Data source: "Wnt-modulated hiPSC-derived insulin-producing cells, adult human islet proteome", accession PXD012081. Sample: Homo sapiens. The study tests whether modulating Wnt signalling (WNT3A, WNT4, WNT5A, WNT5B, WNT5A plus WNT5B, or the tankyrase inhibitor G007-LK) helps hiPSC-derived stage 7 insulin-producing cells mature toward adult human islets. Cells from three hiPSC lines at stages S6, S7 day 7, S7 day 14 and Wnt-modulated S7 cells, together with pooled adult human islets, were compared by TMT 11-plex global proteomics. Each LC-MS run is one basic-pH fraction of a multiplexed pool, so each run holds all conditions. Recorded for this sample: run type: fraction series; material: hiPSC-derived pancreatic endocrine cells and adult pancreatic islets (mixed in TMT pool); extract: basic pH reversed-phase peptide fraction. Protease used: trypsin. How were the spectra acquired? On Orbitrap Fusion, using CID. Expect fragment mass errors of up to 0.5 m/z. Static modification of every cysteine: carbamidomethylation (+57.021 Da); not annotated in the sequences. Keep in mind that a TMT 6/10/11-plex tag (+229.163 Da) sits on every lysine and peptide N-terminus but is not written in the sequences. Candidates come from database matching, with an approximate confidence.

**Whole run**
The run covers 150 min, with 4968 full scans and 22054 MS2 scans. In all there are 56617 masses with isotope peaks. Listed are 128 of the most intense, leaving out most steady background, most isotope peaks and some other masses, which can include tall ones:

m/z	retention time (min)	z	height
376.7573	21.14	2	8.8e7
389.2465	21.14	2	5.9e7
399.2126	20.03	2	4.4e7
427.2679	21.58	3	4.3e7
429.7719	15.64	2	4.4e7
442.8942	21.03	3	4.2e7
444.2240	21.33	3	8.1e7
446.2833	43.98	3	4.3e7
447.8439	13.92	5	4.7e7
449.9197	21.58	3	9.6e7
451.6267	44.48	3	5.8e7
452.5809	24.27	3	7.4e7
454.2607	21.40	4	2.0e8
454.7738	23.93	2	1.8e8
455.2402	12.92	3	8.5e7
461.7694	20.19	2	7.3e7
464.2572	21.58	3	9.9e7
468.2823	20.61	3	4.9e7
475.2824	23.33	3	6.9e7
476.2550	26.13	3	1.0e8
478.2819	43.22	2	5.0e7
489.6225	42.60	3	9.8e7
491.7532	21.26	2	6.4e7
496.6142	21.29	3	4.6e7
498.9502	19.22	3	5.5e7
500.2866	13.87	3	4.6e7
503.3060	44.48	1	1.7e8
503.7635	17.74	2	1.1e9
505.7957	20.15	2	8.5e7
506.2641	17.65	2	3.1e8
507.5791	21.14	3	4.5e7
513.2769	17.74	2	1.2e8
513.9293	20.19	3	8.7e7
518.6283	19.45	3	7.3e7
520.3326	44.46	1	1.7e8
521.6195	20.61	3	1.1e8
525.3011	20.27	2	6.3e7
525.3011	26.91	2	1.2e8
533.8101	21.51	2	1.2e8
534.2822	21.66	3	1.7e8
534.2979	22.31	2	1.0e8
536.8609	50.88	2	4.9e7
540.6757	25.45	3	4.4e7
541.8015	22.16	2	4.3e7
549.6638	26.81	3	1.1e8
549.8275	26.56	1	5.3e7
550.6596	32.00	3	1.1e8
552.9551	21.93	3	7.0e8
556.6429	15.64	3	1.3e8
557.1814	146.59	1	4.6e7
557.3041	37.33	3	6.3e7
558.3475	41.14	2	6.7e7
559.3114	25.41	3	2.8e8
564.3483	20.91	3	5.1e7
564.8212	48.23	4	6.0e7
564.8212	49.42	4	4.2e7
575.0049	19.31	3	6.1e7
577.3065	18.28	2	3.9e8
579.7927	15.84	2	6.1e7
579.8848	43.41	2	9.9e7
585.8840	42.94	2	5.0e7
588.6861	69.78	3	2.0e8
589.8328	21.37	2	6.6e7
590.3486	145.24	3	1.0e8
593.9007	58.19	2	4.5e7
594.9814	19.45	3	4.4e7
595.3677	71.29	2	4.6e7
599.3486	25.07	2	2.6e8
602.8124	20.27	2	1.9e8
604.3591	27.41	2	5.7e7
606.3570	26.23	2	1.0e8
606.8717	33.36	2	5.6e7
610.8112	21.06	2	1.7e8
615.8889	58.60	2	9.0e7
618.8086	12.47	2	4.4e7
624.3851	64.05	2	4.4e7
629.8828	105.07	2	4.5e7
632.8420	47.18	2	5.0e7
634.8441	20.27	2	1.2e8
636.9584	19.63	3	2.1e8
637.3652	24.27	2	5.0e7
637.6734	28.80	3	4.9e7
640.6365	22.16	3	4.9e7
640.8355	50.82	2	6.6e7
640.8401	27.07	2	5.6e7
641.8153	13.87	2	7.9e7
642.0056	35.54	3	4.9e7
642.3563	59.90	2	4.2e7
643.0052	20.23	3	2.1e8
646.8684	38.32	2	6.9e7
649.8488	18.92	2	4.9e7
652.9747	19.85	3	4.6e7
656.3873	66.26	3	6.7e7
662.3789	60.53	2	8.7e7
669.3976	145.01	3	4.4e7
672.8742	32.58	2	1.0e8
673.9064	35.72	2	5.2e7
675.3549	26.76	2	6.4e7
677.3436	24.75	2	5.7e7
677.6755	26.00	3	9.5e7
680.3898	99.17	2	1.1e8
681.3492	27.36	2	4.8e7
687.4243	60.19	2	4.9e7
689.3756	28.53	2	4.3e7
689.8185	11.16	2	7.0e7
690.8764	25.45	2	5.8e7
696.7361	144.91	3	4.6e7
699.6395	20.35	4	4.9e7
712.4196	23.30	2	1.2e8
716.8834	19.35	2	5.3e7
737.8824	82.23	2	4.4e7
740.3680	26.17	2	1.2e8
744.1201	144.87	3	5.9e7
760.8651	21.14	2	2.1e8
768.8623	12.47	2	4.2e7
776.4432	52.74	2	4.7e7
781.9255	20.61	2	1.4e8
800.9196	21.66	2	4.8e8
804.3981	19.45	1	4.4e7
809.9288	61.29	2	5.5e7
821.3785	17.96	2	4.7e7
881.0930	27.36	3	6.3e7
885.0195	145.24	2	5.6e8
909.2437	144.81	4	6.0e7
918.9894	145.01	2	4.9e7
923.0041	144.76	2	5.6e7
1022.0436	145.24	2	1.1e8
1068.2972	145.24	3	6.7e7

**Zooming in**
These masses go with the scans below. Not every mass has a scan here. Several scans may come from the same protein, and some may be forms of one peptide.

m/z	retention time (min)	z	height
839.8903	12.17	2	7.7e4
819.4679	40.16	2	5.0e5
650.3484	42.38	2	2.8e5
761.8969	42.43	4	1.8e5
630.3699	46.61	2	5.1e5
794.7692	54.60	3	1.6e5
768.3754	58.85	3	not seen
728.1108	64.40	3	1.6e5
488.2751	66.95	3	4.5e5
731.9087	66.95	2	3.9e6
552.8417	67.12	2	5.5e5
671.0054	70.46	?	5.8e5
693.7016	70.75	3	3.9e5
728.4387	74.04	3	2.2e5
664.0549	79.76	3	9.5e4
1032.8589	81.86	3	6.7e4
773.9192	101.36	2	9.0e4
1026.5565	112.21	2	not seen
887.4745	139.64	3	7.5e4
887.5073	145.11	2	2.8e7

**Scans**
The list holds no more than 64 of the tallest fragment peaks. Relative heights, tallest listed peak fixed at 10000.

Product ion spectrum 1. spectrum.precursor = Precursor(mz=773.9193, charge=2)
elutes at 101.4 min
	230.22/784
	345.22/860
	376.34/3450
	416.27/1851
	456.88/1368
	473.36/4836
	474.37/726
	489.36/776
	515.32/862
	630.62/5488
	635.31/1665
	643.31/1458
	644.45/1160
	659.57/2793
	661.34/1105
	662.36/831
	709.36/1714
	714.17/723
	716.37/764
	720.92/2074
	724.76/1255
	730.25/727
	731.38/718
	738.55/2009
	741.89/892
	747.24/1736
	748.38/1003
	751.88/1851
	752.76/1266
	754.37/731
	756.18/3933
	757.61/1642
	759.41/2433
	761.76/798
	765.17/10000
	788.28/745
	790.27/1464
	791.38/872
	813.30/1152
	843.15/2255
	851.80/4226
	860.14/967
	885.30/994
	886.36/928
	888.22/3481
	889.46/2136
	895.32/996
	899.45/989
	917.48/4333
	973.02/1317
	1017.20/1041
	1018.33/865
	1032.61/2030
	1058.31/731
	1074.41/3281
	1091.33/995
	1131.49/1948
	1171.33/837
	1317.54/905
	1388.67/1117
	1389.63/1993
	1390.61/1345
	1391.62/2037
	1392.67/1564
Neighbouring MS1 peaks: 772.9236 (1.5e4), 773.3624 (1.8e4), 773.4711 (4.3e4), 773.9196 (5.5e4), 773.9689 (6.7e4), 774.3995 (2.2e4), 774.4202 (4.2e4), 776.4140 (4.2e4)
Interpreted peaks: 376.34 y1 +K, 473.36 y2 +P, 659.57 y3 +W, 788.28 y4 +E, 917.48 y5 +E, 1032.61 y6 +D, 1131.49 y7 +V, 416.27 b1 +W, 515.32 b2 +V, 630.62 b3 +D, 759.41 b4 +E, 888.22 b5 +E, 1074.41 b6 +W, 899.45 y5-H2O, 765.17 precursor-H2O^2, 474.37 y2 13C
Match: WVDEEWPK, confident

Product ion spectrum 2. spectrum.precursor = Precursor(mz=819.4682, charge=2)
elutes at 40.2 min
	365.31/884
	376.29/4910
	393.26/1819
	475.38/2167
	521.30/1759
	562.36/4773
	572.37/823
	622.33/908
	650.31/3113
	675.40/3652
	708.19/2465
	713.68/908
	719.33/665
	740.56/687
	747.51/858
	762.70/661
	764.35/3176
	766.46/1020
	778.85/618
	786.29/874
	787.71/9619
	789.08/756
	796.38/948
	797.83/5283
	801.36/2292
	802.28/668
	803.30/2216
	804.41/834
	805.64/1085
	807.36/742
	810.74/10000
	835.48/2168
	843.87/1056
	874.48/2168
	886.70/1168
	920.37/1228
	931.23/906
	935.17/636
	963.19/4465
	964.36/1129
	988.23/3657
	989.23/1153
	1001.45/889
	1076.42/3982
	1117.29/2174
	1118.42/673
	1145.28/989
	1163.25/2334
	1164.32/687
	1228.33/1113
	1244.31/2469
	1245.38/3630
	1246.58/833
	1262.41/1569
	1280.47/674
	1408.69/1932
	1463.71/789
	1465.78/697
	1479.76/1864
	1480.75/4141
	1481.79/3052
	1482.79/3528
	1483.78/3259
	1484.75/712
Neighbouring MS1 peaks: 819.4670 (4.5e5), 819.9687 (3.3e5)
Interpreted peaks: 376.29 y1 +K, 475.38 y2 +V, 562.36 y3 +S, 675.40 y4 +L, 803.30 y5 +Q, 874.48 y6 +A, 988.23 y7 +N, 1245.38 y9 +QE, 393.26 b1 +Y, 521.30 b2 +Q, 650.31 b3 +E, 764.35 b4 +N, 835.48 b5 +A, 963.19 b6 +Q, 1076.42 b7 +L, 1262.41 b9 +SV, 365.31 a1, 622.33 a3, 807.36 a5, 810.74 precursor-H2O^2, 804.41 y5 13C, 964.36 b6 13C, 989.23 y7 13C
Match: YQENAQLSVK, confident

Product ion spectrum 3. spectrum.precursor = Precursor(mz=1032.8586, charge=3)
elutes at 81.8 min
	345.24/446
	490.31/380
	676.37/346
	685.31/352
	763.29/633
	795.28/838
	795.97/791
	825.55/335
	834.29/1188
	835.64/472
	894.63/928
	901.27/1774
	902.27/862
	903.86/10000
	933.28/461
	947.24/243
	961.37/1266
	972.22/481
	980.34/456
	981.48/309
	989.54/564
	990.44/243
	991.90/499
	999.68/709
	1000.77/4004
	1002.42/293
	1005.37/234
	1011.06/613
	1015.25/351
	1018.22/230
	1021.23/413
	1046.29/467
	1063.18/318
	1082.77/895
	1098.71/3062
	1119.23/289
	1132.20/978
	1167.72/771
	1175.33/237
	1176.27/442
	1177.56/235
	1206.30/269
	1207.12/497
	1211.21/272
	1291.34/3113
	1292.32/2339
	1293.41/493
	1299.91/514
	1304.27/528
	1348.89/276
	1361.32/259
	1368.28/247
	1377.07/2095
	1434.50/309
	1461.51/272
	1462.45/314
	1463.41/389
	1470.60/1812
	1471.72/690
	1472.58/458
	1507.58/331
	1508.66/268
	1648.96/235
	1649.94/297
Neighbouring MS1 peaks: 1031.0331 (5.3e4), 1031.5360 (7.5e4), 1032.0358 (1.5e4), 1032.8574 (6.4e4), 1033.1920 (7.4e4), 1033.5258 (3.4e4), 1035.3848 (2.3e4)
Interpreted peaks: 490.31 y2 +NK, 676.37 y4 +GE, 763.29 y5 +S, 834.29 y6 +A, 933.28 y7 +V, 795.28 y11^2, 903.86 y13^2 +SE, 989.54 y15^2 +GN(deam), 1063.18 y16^2 +F, 1098.71 y17^2 +A, 1377.07 y23^2, 345.24 b1 +D, 685.31 b5, 901.27 b7 +TD, 972.22 b8 +A, 1119.23 b9 +F, 1176.27 b10 +G, 1291.34 b11 +N(deam), 1507.58 b13 +SE, 1082.77 b17^2, 1132.20 b18^2 +V, 1167.72 b19^2 +A, 1211.21 b20^2 +S, 1304.27 b22^2 +GE, 894.63 y13-H2O^2, 961.37 b15^2 or y14^2, 902.27 b7 13C, 1292.32 b11 13C, 1508.66 b13 13C
Match: DGPGETDAFGN(deam)SEGKELVASGENK, fairly confident

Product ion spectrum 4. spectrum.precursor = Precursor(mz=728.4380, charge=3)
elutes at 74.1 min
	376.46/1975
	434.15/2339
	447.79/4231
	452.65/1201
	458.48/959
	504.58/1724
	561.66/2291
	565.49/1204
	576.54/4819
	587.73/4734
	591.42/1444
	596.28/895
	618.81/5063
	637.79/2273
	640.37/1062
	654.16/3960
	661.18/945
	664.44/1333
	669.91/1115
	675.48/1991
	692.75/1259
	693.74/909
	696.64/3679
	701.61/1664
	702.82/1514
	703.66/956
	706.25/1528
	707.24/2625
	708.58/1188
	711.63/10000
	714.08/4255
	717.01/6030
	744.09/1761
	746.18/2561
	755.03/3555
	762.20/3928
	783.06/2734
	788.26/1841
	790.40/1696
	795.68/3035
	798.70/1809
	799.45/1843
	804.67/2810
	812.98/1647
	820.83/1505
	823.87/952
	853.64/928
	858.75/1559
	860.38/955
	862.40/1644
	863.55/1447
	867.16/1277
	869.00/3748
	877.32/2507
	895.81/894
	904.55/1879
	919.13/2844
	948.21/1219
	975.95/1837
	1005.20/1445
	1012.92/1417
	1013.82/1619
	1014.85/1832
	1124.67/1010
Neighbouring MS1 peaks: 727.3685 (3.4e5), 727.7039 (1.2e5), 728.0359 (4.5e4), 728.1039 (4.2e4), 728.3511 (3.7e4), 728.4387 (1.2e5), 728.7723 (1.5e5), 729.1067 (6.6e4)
Interpreted peaks: 376.46 y1 +K, 576.54 y3 +Q(deam)A, 675.48 y4 +V, 587.73 b1 +K, 504.58 b5^2, 561.66 b6^2 +N, 618.81 b7^2 +N, 654.16 b8^2 +A, 711.63 b9^2 +D, 755.03 b10^2 +S, 804.67 b11^2 +V, 869.00 b12^2 +Q(deam), 795.68 b11-H2O^2, 447.79 b4^2 or y2
Match: KPPLLNNADSVQ(deam)AK, confident

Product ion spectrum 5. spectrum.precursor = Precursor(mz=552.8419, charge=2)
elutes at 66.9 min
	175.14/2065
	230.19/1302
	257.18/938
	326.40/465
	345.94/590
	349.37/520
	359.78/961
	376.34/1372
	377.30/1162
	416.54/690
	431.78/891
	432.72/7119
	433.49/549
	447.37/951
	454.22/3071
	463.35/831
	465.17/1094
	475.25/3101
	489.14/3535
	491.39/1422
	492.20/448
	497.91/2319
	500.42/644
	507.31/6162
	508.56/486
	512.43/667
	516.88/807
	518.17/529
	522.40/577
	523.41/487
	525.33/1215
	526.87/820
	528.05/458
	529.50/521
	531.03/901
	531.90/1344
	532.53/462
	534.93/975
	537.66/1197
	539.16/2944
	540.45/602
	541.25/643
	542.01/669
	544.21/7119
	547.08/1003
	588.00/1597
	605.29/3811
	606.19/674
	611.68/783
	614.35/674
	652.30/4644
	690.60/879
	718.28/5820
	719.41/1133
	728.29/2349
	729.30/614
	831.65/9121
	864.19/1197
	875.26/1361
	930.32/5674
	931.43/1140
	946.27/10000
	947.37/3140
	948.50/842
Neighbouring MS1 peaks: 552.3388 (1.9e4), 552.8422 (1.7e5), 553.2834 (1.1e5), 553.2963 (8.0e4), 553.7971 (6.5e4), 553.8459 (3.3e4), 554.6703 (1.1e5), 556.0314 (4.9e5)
Interpreted peaks: 175.14 y1 +R, 500.42 y4 +ILV, 614.35 y5 +N, 728.29 y6 +N, 491.39 b2 +FN, 605.29 b3 +N, 718.28 b4 +I, 831.65 b5 +L, 930.32 b6 +V, 257.18 y2-NH3, 349.37 a1, 463.35 a2, 544.21 precursor-H2O^2, 492.20 b2 13C, 606.19 b3 13C, 719.41 b4 13C, 729.30 y6 13C, 931.43 b6 13C
Match: FNNILVR, confident

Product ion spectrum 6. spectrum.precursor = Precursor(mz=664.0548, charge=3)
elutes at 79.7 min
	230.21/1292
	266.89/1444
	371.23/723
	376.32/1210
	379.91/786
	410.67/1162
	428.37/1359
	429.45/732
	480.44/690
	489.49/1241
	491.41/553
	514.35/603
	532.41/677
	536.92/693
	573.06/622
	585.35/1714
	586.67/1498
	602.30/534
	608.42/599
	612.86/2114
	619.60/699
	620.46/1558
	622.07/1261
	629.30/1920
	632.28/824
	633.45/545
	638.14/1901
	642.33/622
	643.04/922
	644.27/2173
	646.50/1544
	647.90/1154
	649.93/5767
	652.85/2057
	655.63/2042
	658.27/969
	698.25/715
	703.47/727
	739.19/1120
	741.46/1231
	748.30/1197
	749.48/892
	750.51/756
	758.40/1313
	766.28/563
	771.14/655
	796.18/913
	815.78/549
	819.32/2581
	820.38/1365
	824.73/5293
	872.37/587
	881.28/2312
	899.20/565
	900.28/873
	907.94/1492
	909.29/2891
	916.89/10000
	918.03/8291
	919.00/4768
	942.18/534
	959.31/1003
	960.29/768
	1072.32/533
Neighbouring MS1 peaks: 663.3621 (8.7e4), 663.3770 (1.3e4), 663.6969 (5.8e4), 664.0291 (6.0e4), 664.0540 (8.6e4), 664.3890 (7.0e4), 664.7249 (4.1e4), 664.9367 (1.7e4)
Interpreted peaks: 532.41 y2 +KR, 266.89 y2^2, 758.40 y4 +PE, 379.91 y4^2, 872.37 y5 +N, 959.31 y6 +S, 480.44 y6^2, 536.92 y7^2 +L, 586.67 y8^2 +V, 622.07 y9^2 +A, 703.47 y10^2 +Y, 739.19 y11^2 +A, 796.18 y12^2 +N, 824.73 y13^2 +G, 585.35 b4, 748.30 b5 +Y, 819.32 b6 +A, 644.27 y3-NH3, 741.46 y4-NH3, 658.27 precursor-H2O^3, 820.38 b6 13C, 960.29 y6 13C
Match: IGNAYAVLSNPEKR, confident

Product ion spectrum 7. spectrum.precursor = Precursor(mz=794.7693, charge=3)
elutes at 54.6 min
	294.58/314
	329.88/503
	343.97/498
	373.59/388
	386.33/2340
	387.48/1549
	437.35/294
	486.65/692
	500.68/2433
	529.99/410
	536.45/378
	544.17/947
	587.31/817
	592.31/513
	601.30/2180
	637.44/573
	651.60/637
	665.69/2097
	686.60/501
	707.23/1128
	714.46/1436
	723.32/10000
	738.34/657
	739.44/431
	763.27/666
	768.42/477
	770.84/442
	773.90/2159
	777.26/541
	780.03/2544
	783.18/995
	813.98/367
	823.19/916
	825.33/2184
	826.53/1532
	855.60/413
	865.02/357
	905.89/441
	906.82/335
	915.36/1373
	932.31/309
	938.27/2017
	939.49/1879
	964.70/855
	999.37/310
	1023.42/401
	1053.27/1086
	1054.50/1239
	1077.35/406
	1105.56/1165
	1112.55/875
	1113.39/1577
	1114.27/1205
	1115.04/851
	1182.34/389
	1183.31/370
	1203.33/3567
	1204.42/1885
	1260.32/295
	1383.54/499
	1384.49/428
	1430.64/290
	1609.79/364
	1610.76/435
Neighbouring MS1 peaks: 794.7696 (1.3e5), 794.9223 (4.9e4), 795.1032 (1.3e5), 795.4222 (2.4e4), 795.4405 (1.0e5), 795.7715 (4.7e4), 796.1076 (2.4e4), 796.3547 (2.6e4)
Interpreted peaks: 738.34 y6, 825.33 y7 +S, 938.27 y8 +I, 1053.27 y9 +D, 1383.54 y12 +SNE, 1609.79 y14 +PE, 587.31 b1 +K, 999.37 b5, 500.68 b5^2, 544.17 b6^2 +S, 601.30 b7^2 +N, 665.69 b8^2 +E, 723.32 b9^2 +D, 823.19 b11^2 +IS, 813.98 b11-H2O^2, 915.36 b13-NH3^2 or b13-H2O^2, 1384.49 y12 13C, 1610.76 y14 13C
Match: KVSPESNEDISTTVVYR, confident

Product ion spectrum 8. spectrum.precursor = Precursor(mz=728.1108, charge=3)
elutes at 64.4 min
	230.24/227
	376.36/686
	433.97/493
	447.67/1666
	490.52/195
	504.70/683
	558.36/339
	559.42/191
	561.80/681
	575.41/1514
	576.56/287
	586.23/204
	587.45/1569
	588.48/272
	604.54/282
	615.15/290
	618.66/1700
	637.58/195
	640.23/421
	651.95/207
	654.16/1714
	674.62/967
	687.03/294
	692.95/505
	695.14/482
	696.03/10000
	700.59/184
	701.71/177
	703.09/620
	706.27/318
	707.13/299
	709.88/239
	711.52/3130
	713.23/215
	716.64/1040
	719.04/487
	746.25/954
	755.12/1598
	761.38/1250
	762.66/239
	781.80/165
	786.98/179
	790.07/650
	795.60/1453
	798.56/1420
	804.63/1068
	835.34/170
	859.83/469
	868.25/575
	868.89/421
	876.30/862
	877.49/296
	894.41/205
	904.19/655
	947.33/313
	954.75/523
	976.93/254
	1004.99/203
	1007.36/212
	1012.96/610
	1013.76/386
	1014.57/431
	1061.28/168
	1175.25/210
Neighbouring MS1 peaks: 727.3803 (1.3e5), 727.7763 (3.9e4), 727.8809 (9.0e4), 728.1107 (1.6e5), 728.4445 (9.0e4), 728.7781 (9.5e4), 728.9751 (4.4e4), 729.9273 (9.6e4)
Against scan 4, the neutral mass is about 0.98 Da lighter. The peaks in common include scan 4's b1, b7^2, b8^2, b9^2, b10^2, b11^2 and y1.
Interpreted peaks: 376.36 y1 +K, 575.41 y3 +QA, 674.62 y4 +V, 761.38 y5 +S, 876.30 y6 +D, 798.56 y13^2, 587.45 b1 +K, 618.66 b7^2, 654.16 b8^2 +A, 711.52 b9^2 +D, 755.12 b10^2 +S, 804.63 b11^2 +V, 904.19 b13^2 +QA, 558.36 y3-NH3, 746.25 b10-H2O^2, 795.60 b11-H2O^2, 447.67 b4^2 or y2, 576.56 y3 13C, 877.49 y6 13C
Match: KPPLLNNADSVQAK, confident

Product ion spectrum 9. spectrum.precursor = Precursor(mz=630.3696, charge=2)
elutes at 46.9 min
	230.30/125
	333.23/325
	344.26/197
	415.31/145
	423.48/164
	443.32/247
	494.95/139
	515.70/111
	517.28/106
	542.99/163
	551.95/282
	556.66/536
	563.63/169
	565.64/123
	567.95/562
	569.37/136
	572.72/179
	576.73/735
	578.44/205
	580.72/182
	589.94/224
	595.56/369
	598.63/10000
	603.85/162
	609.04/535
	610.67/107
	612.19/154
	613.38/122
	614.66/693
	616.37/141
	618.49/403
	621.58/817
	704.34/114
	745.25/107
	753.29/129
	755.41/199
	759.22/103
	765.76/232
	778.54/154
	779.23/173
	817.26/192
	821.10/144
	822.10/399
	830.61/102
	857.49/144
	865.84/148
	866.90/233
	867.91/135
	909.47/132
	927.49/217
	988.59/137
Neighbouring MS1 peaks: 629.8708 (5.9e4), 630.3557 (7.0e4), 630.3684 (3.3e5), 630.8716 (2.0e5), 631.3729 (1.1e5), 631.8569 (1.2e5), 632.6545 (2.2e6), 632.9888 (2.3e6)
Interpreted peaks: 443.32 b2 +NV, 621.58 precursor-H2O^2
Match: NVIAPLM(ox)TR, fairly confident

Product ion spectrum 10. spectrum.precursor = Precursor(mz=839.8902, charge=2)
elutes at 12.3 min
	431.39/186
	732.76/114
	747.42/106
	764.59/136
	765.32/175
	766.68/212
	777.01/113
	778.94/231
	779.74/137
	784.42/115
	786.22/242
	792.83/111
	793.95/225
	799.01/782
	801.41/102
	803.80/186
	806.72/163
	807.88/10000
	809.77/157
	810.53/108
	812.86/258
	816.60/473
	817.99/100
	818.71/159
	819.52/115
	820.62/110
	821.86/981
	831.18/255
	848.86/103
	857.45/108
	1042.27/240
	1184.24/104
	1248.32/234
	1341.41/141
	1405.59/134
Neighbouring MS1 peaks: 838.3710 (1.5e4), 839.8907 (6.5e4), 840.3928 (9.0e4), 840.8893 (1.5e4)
Interpreted peaks: 816.60 b5, 831.18 precursor-H2O^2
Match: NSPQCPESM(ox)EVR, fairly confident

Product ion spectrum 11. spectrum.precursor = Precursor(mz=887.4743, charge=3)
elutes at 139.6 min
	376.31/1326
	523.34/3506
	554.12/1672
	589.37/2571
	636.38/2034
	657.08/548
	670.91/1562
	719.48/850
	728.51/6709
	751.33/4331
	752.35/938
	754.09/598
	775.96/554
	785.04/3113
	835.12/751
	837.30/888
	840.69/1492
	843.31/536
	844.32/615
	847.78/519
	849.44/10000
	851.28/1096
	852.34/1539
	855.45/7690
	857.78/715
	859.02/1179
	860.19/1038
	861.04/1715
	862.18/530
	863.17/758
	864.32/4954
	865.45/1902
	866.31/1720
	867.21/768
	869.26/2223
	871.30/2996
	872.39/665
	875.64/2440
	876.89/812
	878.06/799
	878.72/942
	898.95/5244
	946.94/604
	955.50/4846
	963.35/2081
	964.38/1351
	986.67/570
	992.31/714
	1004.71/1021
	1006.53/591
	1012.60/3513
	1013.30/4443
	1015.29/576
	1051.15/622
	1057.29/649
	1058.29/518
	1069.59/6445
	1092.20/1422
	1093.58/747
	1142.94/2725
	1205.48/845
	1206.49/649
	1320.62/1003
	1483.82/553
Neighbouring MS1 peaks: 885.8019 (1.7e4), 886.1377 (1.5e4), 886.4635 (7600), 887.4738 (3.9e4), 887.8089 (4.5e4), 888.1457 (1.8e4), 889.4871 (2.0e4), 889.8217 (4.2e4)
Interpreted peaks: 523.34 y2 +FK, 636.38 y3 +I, 751.33 y4 +D, 864.32 y5 +I, 963.35 y6 +V, 1205.48 y8 +LE, 1320.62 y9 +D, 1483.82 y10 +Y, 835.12 y12^2 +NA, 1004.71 y15^2 +TTH, 855.45 b6, 992.31 b7 +H, 589.37 b9^2 +NA, 670.91 b10^2 +Y, 728.51 b11^2 +D, 785.04 b12^2 +L, 849.44 b13^2 +E, 898.95 b14^2 +V, 955.50 b15^2 +I, 1013.30 b16^2 +D, 1069.59 b17^2 +I, 1142.94 b18^2 +F, 837.30 b6-H2O, 719.48 b11-H2O^2, 775.96 b12-H2O^2, 376.31 y1 or y4^2, 554.12 a3 or b8^2, 752.35 y4 13C, 865.45 y5 13C, 964.38 y6 13C, 1206.49 y8 13C
Match: NTHATTHNAYDLEVIDIFK, confident

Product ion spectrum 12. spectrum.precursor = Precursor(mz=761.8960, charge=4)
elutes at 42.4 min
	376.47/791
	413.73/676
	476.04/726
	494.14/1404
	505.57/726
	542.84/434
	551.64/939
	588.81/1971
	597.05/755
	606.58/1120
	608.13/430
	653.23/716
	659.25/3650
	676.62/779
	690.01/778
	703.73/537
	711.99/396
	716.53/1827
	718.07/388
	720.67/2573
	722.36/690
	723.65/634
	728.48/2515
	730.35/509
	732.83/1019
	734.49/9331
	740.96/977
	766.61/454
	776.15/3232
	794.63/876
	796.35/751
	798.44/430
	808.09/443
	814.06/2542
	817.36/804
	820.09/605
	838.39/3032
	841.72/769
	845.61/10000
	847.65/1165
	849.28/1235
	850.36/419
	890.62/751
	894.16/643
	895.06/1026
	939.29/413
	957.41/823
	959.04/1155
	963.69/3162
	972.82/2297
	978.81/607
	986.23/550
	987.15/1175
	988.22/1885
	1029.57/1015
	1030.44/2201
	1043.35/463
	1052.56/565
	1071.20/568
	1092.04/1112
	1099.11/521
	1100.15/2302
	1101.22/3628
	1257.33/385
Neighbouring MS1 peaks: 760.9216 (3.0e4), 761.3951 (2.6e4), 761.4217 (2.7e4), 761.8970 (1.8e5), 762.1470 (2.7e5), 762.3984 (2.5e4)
Interpreted peaks: 376.47 y1 +K, 505.57 y2 +E, 606.58 y3 +T, 494.14 y6^2 +HEN, 551.64 y7^2 +D, 794.63 y9^2 +KE, 838.39 y10^2 +S, 959.04 y12^2 +EL, 734.49 y15^3 +PEG, 716.53 b6, 845.61 b7 +E, 972.82 b15^2, 1030.44 b16^2 +D, 732.83 b17^3 +H, 776.15 b18^3 +E, 847.65 b20^3 +NT, 963.69 b15-H2O^2, 720.67 y4 or b13-H2O^2, 814.06 b19^3 or y18-H2O^3
Match: TSGLAGEPEGELSKEDHENTEK, confident

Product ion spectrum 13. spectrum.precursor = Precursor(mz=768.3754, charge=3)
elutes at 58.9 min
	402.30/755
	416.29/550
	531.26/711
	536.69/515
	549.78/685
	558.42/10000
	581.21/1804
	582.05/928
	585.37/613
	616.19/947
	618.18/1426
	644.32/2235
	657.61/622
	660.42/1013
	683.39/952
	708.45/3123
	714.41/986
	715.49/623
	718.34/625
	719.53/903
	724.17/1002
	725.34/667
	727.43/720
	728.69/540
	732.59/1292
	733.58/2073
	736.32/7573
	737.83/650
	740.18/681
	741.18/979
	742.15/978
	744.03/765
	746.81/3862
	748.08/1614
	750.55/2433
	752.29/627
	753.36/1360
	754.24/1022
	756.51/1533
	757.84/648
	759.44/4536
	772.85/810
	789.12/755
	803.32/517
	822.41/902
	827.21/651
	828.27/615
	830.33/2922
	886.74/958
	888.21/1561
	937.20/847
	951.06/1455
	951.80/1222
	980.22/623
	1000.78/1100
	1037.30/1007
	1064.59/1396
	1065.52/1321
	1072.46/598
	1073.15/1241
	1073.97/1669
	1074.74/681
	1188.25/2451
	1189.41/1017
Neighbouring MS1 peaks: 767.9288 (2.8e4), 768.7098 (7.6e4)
Interpreted peaks: 402.30 y3 +VQR, 531.26 y4 +E, 660.42 y5 +E, 789.12 y6 +E, 558.42 y9^2 +GLR, 708.45 y12^2 +GQD, 772.85 y13^2 +E, 830.33 y14^2 +D, 416.29 b1 +W, 644.32 b3 +LD, 759.44 b4 +D, 1188.25 b8, 757.84 b11^2 +GLR, 822.41 b12^2 +E, 886.74 b13^2 +E, 951.80 b14^2 +E, 1000.78 b15^2 +V, 741.18 b4-H2O, 616.19 a3 or y10^2, 888.21 b5 or y15^2, 1189.41 b8 13C
Match: WLDDEGQDGLREEEVQR, confident

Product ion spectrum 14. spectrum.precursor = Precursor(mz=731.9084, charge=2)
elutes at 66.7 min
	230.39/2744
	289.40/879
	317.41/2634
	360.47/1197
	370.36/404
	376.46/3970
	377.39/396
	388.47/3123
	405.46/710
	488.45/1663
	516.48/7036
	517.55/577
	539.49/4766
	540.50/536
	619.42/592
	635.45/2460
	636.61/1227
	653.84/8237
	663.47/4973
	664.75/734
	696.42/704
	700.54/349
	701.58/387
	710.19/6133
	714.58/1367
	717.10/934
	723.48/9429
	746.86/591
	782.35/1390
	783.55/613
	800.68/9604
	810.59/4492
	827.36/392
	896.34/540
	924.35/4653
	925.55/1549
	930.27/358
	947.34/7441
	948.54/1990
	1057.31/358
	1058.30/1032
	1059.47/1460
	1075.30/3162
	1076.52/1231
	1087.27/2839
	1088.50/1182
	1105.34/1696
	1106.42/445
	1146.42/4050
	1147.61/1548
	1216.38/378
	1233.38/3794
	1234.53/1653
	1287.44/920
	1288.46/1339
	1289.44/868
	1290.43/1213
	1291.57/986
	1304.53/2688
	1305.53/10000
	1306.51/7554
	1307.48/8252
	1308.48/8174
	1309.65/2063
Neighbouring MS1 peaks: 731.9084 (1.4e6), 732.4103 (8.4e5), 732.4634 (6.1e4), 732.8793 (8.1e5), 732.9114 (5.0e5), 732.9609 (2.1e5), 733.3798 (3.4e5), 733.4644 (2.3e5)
Interpreted peaks: 376.46 y1 +K, 539.49 y2 +Y, 800.68 y4 +FN, 947.34 y5 +F, 1146.42 y7 +AQ, 317.41 b1 +S, 388.47 b2 +A, 516.48 b3 +Q, 663.47 b4 +F, 810.59 b5 +F, 370.36 b2-H2O, 289.40 a1, 360.47 a2, 488.45 a3, 635.45 y3-H2O or a4, 377.39 y1 13C, 517.55 b3 13C, 540.50 y2 13C, 1147.61 y7 13C
Match: SAQFFNYK, confident

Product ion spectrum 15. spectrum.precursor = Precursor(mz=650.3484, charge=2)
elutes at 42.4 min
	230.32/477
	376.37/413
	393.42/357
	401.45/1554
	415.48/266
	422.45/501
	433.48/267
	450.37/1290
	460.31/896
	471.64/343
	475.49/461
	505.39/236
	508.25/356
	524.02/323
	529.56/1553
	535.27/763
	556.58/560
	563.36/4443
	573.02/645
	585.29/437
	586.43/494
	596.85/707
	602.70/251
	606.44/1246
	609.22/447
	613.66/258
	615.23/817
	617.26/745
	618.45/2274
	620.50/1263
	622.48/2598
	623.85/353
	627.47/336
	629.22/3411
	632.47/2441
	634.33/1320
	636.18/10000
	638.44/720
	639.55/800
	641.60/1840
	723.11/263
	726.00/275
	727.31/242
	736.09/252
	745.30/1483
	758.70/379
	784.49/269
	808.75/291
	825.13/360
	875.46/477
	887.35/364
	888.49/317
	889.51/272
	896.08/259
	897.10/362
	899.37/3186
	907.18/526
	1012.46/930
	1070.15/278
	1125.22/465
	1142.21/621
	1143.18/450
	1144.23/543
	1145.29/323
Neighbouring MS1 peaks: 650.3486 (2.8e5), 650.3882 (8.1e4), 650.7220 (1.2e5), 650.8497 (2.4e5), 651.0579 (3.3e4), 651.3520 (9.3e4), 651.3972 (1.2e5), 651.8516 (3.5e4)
Interpreted peaks: 401.45 y3 +LLR, 784.49 b4, 899.37 b5 +D, 1012.46 b6 +L, 727.31 y6-NH3, 641.60 precursor-H2O^2
Match: YYNNDLLR, fairly confident

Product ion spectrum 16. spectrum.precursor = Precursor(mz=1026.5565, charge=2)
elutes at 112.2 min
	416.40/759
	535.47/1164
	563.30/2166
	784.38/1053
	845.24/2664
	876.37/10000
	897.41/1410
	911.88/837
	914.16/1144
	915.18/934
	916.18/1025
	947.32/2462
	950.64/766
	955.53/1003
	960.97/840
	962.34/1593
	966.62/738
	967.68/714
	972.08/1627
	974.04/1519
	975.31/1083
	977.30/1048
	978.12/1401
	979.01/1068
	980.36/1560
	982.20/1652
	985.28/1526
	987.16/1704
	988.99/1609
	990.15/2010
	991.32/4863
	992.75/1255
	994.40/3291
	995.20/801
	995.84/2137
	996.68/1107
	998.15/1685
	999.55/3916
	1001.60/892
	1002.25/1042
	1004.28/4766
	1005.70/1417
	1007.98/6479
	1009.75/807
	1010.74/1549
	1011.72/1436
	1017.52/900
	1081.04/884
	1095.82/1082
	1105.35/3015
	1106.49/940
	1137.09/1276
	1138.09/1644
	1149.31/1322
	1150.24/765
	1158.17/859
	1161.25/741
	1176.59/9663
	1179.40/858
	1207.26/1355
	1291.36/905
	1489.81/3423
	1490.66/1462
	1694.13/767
Interpreted peaks: 845.24 y6, 1105.35 y8 +PY, 1176.59 y9 +A, 1489.81 y12 +PTD, 563.30 b3 +EGF, 876.37 b6 +PTD, 947.32 b7 +A, 1017.52 precursor-H2O^2, 1106.49 y8 13C, 1490.66 y12 13C
Match: EGFPTDAPYPTTLGK, confident

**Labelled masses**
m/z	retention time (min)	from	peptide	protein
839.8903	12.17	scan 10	NSPQCPESM(ox)EVR	LRBA
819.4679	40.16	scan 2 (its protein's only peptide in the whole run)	YQENAQLSVK	HAUS6 (rests on one peptide)
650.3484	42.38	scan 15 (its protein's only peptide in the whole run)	YYNNDLLR	SLCO2B1 (rests on one peptide)
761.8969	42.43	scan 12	TSGLAGEPEGELSKEDHENTEK	MIA3
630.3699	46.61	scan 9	NVIAPLM(ox)TR	PLOD1
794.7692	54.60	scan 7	KVSPESNEDISTTVVYR	GLS
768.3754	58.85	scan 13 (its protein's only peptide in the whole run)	WLDDEGQDGLREEEVQR	CHST3 (rests on one peptide)
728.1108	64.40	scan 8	KPPLLNNADSVQAK	PARP1
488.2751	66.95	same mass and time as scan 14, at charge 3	SAQFFNYK	PLOD1
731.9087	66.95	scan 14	SAQFFNYK	PLOD1
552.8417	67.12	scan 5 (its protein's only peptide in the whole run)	FNNILVR	AADAC (rests on one peptide)
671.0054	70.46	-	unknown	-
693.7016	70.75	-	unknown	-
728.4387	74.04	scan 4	KPPLLNNADSVQ(deam)AK	PARP1
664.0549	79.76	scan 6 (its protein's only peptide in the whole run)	IGNAYAVLSNPEKR	DNAJB14 (rests on one peptide)
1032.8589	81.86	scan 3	DGPGETDAFGN(deam)SEGKELVASGENK	GLS (or a close relative)
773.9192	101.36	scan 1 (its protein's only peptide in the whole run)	WVDEEWPK	EDARADD (rests on one peptide)
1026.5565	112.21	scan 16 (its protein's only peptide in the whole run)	EGFPTDAPYPTTLGK	ZNF8 (rests on one peptide)
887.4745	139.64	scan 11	NTHATTHNAYDLEVIDIFK	PARP1
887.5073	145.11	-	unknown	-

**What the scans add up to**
- Scans 3 and 7: 2 peptides of Isoform 3 of Glutaminase kidney isoform, mitochondrial (GLS, O94925-3). These scans cover residues 107-130 and 574-590 of its 598 residues. 1 of the peptides could also come from a close relative.
- Scans 4, 8 and 11: 2 peptides of Poly [ADP-ribose] polymerase 1 (PARP1, P09874). These scans cover residues 748-761 and 820-838 of its 1014 residues.
- Scans 9 and 14: 2 peptides of Procollagen-lysine,2-oxoglutarate 5-dioxygenase 1 (PLOD1, Q02809). These scans cover residues 47-54 and 402-410 of its 727 residues.